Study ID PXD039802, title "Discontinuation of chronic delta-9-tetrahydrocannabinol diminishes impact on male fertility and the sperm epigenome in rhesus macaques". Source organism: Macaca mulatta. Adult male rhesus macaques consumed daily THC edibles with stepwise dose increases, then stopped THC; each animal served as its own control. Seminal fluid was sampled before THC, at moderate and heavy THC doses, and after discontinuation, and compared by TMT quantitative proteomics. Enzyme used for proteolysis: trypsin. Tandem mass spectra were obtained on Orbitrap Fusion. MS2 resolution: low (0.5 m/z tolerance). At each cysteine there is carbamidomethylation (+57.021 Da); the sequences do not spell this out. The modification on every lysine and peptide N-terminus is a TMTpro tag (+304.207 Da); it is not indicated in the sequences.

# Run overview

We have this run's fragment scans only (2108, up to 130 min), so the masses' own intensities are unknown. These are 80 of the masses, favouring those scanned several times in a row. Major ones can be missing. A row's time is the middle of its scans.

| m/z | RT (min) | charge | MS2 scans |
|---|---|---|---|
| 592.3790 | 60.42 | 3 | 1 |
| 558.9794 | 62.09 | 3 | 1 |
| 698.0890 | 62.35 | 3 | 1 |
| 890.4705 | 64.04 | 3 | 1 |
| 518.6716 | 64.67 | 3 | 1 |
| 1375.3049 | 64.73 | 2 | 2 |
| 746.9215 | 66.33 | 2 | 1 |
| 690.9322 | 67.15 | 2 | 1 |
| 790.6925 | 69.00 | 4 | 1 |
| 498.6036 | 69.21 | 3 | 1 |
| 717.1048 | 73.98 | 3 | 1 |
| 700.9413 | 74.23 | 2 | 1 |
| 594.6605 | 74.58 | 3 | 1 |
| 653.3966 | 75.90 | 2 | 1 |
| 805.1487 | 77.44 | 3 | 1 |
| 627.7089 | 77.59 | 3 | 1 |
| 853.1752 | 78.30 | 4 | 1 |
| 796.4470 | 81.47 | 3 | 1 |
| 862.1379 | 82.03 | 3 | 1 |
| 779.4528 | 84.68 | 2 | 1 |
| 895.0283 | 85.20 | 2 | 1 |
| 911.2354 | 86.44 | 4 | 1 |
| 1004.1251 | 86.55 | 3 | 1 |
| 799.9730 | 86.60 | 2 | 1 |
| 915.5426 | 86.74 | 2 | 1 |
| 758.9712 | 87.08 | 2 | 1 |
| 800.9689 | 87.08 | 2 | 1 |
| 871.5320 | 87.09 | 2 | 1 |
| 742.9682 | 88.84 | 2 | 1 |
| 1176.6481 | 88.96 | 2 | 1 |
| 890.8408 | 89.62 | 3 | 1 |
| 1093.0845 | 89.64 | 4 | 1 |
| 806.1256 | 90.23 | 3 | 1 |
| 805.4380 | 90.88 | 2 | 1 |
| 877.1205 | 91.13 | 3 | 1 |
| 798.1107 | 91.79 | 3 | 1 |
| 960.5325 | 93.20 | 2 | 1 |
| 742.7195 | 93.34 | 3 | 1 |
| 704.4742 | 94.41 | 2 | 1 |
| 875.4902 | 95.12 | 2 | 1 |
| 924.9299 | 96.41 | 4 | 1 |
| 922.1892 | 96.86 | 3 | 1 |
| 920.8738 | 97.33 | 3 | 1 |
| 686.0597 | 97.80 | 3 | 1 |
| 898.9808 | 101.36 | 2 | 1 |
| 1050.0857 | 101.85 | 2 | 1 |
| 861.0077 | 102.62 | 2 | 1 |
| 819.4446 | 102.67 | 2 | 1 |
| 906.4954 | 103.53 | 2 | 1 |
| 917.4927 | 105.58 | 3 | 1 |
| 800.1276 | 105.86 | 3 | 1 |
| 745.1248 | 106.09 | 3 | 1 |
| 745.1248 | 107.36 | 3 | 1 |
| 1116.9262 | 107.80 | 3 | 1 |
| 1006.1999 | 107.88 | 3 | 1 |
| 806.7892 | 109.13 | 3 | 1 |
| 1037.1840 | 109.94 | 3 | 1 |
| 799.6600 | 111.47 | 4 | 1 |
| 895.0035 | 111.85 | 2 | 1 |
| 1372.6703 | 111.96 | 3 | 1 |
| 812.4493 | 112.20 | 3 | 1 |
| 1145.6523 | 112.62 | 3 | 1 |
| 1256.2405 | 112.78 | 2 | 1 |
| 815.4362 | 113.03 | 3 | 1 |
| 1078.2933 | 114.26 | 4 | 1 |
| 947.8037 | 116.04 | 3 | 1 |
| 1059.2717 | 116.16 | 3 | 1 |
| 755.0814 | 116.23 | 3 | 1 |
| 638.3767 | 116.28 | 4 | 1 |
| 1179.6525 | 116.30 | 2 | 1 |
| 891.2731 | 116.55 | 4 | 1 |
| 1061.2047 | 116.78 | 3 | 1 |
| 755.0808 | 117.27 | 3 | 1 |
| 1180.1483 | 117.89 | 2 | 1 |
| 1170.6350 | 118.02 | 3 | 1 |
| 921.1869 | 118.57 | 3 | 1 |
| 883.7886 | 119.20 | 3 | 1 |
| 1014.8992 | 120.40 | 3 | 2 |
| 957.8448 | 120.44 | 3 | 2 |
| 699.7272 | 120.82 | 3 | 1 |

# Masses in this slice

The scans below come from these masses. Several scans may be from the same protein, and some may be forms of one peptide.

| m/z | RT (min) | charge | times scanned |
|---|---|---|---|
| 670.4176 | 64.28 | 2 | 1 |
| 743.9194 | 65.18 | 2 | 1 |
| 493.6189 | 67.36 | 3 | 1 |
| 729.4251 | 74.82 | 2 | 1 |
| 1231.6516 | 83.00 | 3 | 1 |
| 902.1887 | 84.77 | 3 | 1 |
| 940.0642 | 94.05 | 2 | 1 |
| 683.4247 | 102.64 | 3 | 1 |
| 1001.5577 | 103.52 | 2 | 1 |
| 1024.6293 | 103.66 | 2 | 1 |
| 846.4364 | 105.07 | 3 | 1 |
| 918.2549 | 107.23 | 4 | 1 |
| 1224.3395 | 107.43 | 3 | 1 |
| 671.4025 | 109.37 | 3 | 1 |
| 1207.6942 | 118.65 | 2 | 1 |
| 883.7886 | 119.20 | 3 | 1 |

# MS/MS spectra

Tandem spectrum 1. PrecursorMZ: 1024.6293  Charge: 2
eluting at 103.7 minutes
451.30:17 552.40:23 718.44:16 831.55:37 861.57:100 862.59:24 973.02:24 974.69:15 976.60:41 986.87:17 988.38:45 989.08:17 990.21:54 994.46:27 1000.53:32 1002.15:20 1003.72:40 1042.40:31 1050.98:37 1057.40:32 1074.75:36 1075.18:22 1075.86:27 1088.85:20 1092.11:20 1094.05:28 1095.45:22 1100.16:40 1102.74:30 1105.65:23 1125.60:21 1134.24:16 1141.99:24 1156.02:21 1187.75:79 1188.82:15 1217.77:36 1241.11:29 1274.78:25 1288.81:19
Matched peaks: 451.30: y1 | 552.40: y2 | 861.57: y5 | 974.69: y6 | 1088.85: y7 | 1217.77: y8 | 718.44: b4 | 831.55: b5 | 1074.75: b7 | 1187.75: b8 | 862.59: y5 13C | 1188.82: b8 13C
Potential peptides:
  VLSNIENLPLVTK, secure, 99%
Source protein: Secreted Ly-6/uPAR domain-containing protein 2 (SLURP2, P0DP61)

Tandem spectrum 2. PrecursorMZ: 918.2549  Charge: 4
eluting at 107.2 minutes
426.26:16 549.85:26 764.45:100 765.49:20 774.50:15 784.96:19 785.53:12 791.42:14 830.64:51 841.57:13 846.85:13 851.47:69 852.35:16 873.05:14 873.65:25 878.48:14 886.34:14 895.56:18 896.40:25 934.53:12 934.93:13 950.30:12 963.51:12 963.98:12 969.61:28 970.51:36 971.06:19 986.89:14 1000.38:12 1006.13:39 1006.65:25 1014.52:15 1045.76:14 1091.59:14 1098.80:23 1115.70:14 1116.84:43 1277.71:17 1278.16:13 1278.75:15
Matched peaks: 764.45: y4 | 851.47: y5 | 426.26: y5^2 | 1014.52: y6 | 1115.70: y7 | 830.64: y12^2 | 1277.71: y21^2 | 774.50: b5 | 873.65: b6 | 1116.84: b9 | 970.51: b17^2 | 1006.13: b18^2 | 1098.80: b9-18 | 1045.76: b8 or b19-18^2 | 765.49: y4 13C | 852.35: y5 13C
Potential peptides:
  VTVLGVATAPQQVLSNGAPVSNFTYSPDTK, probable, 90%
Source protein: Lysosomal alpha-glucosidase (GAA, F7AD90)

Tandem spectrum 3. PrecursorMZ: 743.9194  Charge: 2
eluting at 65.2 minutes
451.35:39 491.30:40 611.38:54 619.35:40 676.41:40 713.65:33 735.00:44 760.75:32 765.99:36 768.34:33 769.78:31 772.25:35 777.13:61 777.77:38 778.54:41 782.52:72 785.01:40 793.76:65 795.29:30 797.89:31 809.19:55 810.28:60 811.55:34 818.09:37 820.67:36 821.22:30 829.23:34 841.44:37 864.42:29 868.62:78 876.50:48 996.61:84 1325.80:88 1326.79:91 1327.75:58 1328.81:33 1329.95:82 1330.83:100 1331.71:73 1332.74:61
Matched peaks: 451.35: y1 | 611.38: y2 | 811.55: y4 | 868.62: y5 | 996.61: y7 | 491.30: b1 | 619.35: b3 | 676.41: b4 | 876.50: b6 | 735.00: precursor-18^2
Potential peptides:
  WGAGSICK, secure, 98%
Source protein: Alpha-L-fucosidase (FUCA2, A0A5F8AA32)

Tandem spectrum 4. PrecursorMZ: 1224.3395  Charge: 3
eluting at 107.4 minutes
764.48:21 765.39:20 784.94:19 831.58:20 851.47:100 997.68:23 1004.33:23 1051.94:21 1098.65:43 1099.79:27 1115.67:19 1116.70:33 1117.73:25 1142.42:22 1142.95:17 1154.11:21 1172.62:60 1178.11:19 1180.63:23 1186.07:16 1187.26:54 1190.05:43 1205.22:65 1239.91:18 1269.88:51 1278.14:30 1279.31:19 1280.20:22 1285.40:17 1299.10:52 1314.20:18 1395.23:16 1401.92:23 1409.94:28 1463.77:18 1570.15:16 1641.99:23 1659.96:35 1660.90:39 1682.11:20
Matched peaks: 764.48: y4 | 851.47: y5 | 1115.67: y7 | 1463.77: y10 | 1659.96: y12 | 1051.94: y17^2 | 1278.14: y21^2 | 1116.70: b9 | 1682.11: b14 | 1205.22: b22^2 | 1269.88: b23-18^2 | 1401.92: b25-18^2 | 997.68: b18-18^2 or y6-17 | 1098.65: b9-18 or y7-17 | 1117.73: b9 13C | 1660.90: y12 13C
Potential peptides:
  VTVLGVATAPQQVLSN[Deamidated]GAPVSNFTYSPDTK, uncertain, 50%
  VTVLGVATAPQQVLSNGAPVSNFTYSPDTK with an M+1 precursor, outside chance, 30%
Source protein: Lysosomal alpha-glucosidase (GAA, F7AD90), if the peptide is right

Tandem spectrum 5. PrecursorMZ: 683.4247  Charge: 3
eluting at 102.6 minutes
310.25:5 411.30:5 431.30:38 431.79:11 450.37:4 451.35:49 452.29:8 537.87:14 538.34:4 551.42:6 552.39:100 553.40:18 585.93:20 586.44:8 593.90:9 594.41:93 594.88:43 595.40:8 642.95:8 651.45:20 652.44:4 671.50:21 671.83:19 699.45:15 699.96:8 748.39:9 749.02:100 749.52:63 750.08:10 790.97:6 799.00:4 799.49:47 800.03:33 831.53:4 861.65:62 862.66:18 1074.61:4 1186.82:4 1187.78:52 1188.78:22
The same neutral mass as scan 1, in a different charge state. Recurring here: scan 1's b5, b7, b8, y1, y2 and y5.
Matched peaks: 451.35: y1 | 552.39: y2 | 651.45: y3 | 861.65: y5 | 431.30: y5^2 | 831.53: b5 | 1074.61: b7 | 537.87: b7^2 | 1187.78: b8 | 594.41: b8^2 | 642.95: b9^2 | 699.45: b10^2 | 749.02: b11^2 | 799.49: b12^2 | 586.44: b3-18 | 452.29: y1 13C | 553.40: y2 13C | 652.44: y3 13C | 862.66: y5 13C | 1188.78: b8 13C
Potential peptides:
  VLSNIENLPLVTK, secure, 99%
Source protein: Secreted Ly-6/uPAR domain-containing protein 2 (SLURP2, P0DP61)

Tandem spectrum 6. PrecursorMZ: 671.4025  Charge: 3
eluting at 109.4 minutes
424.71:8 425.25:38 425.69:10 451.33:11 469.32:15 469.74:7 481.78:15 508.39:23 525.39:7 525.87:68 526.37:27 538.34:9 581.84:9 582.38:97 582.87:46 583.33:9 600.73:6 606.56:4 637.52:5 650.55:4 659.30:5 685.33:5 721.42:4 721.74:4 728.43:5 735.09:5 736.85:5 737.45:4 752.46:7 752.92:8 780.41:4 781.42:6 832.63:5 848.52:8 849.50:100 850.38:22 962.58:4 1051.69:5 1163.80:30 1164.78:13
Matched peaks: 451.33: y1 | 508.39: y2 | 637.52: y3 | 752.46: y4 | 849.50: y5 | 425.25: y5^2 | 962.58: y6 | 481.78: y6^2 | 538.34: y7^2 | 606.56: b3 | 469.32: b6^2 | 525.87: b7^2 | 1163.80: b8 | 582.38: b8^2 | 752.92: b11^2 | 781.42: b12^2 | 850.38: y5 13C | 1164.78: b8 13C
Potential peptides:
  SITAIFLLPDEGK, secure, 99%
Source protein: Serpin family A member 12 (SERPINA12, F7CWJ1)

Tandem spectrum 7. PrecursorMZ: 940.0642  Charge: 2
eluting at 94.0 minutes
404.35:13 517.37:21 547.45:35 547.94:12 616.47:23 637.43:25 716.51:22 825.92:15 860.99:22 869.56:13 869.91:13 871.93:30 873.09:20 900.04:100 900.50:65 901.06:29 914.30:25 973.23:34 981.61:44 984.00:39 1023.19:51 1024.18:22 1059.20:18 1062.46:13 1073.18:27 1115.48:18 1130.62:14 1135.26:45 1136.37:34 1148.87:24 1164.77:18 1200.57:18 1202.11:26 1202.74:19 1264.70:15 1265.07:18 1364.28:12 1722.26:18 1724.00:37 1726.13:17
Matched peaks: 637.43: y3 | 1164.77: y7 | 404.35: b1 | 517.37: b2 | 616.47: b3
Potential peptides:
  VIVVWNNIGEK, probable, 90%
Source protein: Exostosin-like 2 (EXTL2, A0A5F8AMM9)

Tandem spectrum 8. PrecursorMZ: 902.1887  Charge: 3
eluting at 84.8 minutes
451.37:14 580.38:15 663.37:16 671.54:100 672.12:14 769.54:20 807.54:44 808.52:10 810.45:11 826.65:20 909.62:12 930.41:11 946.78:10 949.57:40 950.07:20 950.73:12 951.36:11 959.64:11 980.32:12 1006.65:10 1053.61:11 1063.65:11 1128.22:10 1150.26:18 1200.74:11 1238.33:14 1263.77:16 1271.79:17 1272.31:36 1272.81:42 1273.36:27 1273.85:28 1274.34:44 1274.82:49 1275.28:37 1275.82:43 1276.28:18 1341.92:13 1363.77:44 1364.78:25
Matched peaks: 451.37: y1 | 580.38: y2 | 807.54: y4 | 1053.61: y6 | 1363.77: y9 | 1150.26: y15^2 | 663.37: b4 | 810.45: b5 | 909.62: b6 | 1341.92: b7 | 671.54: b7^2 | 769.54: b9^2 | 826.65: b10^2 | 949.57: b12^2 | 1006.65: b13^2 | 808.52: y4 13C | 1364.78: y9 13C
Potential peptides:
  TSGIFVKPVNMDNLEK, secure, 99%
Source protein: Exostosin-like 2 (EXTL2, A0A5F8AMM9)

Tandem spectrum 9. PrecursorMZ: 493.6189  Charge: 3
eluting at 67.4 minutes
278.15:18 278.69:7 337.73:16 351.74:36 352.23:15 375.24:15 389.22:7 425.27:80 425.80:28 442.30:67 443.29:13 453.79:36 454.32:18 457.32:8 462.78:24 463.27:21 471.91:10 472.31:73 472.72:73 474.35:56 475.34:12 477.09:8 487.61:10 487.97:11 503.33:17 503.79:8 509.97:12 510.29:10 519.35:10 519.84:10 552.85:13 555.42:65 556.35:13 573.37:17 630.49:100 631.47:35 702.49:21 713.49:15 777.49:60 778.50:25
Matched peaks: 375.24: y3 | 474.35: y4 | 573.37: y5 | 630.49: y6 | 777.49: y7 | 389.22: y7^2 | 462.78: y8^2 | 519.35: y9^2 | 442.30: b1 | 555.42: b2 | 702.49: b3 | 351.74: b3^2 | 425.27: b4^2 | 453.79: b5^2 | 503.33: b6^2 | 552.85: b7^2 | 457.32: y4-17 | 487.97: precursor-18^3 | 443.29: b1 13C | 475.34: y4 13C | 556.35: b2 13C | 631.47: y6 13C | 778.50: y7 13C
Potential peptides:
  HLFM[Oxidation]GVVSLR, secure, 99%
Source protein: Alpha-2-HS-glycoprotein (AHSG, F6WRS6)

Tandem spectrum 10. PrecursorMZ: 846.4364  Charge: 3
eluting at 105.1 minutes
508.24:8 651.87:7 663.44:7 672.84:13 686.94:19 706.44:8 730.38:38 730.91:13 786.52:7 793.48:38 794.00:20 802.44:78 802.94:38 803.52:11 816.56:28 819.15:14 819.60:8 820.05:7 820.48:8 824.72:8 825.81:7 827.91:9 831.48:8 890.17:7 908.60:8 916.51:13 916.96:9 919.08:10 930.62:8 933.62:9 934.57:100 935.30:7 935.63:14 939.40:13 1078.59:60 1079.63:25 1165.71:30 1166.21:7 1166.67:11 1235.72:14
Matched peaks: 1078.59: y9 | 1165.71: y10 | 651.87: y11^2 | 802.44: y14^2 | 916.96: y16^2 | 706.44: b4 | 819.60: b5 | 934.57: b6 | 1235.72: b9 | 686.94: b10^2 | 730.38: b11^2 | 930.62: b15^2 | 793.48: y14-18^2 | 1079.63: y9 13C
Potential peptides:
  SGWAIDPFGHSPTMAYLLNR, probable, 90%
Source protein: Alpha-mannosidase (MAN2A1, H9EVC7)

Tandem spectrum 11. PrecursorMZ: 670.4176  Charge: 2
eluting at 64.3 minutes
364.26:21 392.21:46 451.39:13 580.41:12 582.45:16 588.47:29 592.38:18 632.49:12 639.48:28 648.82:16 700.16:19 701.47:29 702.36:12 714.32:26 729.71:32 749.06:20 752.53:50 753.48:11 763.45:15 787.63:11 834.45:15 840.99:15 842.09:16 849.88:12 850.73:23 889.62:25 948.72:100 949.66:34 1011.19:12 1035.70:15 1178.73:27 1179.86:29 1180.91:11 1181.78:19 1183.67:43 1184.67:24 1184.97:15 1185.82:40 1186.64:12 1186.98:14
Matched peaks: 451.39: y1 | 582.45: y2 | 639.48: y3 | 752.53: y4 | 948.72: y6 | 392.21: b1 | 588.47: b3 | 701.47: b4 | 889.62: b6 | 364.26: a1 | 702.36: b4 13C | 753.48: y4 13C | 949.66: y6 13C
Potential peptides:
  SPVLGMK, secure, 98%
Source protein: Prosaposin (EGK_19750, G7N278)

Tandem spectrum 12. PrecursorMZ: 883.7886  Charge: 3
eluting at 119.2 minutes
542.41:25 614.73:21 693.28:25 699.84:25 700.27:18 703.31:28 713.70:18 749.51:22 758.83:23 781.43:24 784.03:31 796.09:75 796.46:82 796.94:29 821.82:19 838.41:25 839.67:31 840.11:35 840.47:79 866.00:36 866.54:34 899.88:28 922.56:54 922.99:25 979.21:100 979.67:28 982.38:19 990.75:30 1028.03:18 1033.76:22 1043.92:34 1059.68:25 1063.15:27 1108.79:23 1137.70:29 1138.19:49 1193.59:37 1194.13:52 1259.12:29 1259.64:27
Matched peaks: 713.70: y10^2 | 922.56: b14^2 | 979.21: b15^2 | 796.46: b12-18^2
Potential peptides:
  ELYVQGGGDCPEM[Oxidation]SIGAIK with an M+1 precursor, uncertain, 50%
Source protein: Hemicentin-1 (HMCN1, F7BH35), if the peptide is right

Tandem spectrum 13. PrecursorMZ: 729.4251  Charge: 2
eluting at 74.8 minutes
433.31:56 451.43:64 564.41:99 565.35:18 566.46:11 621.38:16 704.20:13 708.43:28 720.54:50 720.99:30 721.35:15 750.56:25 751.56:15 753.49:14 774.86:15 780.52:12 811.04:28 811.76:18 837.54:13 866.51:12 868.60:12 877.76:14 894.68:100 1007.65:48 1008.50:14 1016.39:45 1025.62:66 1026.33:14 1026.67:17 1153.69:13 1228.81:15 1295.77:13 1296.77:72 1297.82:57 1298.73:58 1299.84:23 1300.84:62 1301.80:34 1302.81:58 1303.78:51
Matched peaks: 451.43: y1 | 750.56: y3 | 837.54: y4 | 894.68: y5 | 1025.62: y6 | 433.31: b1 | 621.38: b3 | 708.43: b4 | 1007.65: b6 | 866.51: a5 | 564.41: b2 or y2 | 720.54: precursor-18^2 | 751.56: y3 13C | 1008.50: b6 13C
Potential peptides:
  QMGSWLK, secure, 99%
Source protein: Alpha-L-fucosidase (FUCA2, A0A5F8AA32)

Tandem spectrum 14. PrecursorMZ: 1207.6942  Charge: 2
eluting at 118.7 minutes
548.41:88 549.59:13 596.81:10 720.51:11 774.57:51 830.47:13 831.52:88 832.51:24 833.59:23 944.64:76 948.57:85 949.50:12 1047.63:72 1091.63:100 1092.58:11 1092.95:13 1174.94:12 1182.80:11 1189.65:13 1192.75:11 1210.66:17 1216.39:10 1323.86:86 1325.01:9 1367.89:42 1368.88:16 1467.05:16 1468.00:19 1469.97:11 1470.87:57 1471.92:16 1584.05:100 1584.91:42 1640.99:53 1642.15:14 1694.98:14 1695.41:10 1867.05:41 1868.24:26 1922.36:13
Matched peaks: 548.41: y2 | 774.57: y4 | 831.52: y5 | 944.64: y6 | 1091.63: y7 | 1367.89: y9 | 1467.05: y10 | 1694.98: y12 | 720.51: b5 | 833.59: b6 | 948.57: b7 | 1047.63: b8 | 1210.66: b9 | 1323.86: b10 | 1470.87: b11 | 1584.05: b12 | 1640.99: b13 | 1867.05: b15 | 1192.75: b9-18 | 549.59: y2 13C | 832.51: y5 13C | 949.50: b7 13C | 1092.58: y7 13C | 1325.01: b10 13C | 1368.88: y9 13C | 1468.00: y10 13C | 1471.92: b11 13C | 1584.91: b12 13C | 1642.15: b13 13C | 1868.24: b15 13C
Potential peptides:
  STGGILDVYIFLGPEPK, secure, 99%
Source protein: Lysosomal alpha-glucosidase (GAA, F7AD90)

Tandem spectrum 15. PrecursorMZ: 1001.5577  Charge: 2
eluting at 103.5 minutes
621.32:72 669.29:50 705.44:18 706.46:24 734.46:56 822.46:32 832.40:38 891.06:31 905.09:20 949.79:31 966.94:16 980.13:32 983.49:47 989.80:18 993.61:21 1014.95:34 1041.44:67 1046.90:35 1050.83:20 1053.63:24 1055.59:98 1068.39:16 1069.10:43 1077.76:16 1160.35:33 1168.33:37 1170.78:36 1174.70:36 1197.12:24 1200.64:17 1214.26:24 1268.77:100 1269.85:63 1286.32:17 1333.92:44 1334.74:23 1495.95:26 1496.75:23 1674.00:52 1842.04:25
Matched peaks: 669.29: y6 | 832.40: y7 | 1268.77: y11 | 1495.95: y13 | 621.32: b3 | 734.46: b4 | 1170.78: b8 | 1333.92: b9 | 1674.00: b12 | 706.46: a4 | 1269.85: y11 13C | 1334.74: b9 13C | 1496.75: y13 13C
Potential peptides:
  MANIPLLLYPQDGPR, probable, 90%
Source protein: Prosaposin (EGK_19750, G7N278)

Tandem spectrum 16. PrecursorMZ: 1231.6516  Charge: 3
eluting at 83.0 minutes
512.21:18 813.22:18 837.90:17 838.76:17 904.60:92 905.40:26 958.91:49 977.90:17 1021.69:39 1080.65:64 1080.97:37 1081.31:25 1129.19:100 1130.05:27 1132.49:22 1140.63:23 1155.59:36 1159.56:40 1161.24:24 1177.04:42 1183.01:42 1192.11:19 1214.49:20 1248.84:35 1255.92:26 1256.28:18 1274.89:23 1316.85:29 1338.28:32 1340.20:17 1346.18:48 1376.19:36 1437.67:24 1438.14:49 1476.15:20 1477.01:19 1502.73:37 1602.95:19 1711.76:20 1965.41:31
Matched peaks: -
Potential peptides: no peptide assigned

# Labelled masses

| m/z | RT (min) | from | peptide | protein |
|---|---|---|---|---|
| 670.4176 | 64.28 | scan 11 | SPVLGMK | Prosaposin (G7N278) |
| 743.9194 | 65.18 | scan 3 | WGAGSICK | FUCA2 |
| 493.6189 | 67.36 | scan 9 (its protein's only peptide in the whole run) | HLFM[Oxidation]GVVSLR | AHSG (rests on one peptide) |
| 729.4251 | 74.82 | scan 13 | QMGSWLK | FUCA2 |
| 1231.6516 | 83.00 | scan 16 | unassigned | - |
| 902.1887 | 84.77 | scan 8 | TSGIFVKPVNMDNLEK | EXTL2 |
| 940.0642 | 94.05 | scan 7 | VIVVWNNIGEK | EXTL2 |
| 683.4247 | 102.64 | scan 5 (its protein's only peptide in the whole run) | VLSNIENLPLVTK | SLURP2 (rests on one peptide) |
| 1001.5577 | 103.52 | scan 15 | MANIPLLLYPQDGPR | Prosaposin (G7N278) |
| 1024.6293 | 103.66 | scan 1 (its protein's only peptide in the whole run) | VLSNIENLPLVTK | SLURP2 (rests on one peptide) |
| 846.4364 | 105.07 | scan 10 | SGWAIDPFGHSPTMAYLLNR | MAN2A1 |
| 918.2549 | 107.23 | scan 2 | VTVLGVATAPQQVLSNGAPVSNFTYSPDTK | GAA |
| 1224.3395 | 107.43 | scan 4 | VTVLGVATAPQQVLSN[Deamidated]GAPVSNFTYSPDTK (only a guess) | GAA, if the peptide is right |
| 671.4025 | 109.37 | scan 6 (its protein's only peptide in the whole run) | SITAIFLLPDEGK | SERPINA12 (rests on one peptide) |
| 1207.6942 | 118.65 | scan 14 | STGGILDVYIFLGPEPK | GAA |
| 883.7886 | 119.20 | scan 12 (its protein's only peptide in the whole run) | ELYVQGGGDCPEM[Oxidation]SIGAIK with an M+1 precursor (only a guess) | HMCN1, if the peptide is right (rests on one peptide) |

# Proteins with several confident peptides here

- Scans 2 and 14: 2 peptides of Lysosomal alpha-glucosidase (GAA, F7AD90). These scans cover residues 332-348 and 904-933 of its 952 residues. Scan 4 may belong here too.
- Scans 3 and 13: 2 peptides of Alpha-L-fucosidase (FUCA2, A0A5F8AA32). These scans cover residues 261-268 and 353-359 of its 465 residues.
- Scans 7 and 8: 2 peptides of Exostosin-like 2 (EXTL2, A0A5F8AMM9). These scans cover residues 114-124 and 278-293 of its 349 residues.
- Scans 11 and 15: 2 peptides of Prosaposin (EGK_19750, G7N278). These scans cover residues 17-23 and 172-186 of its 562 residues.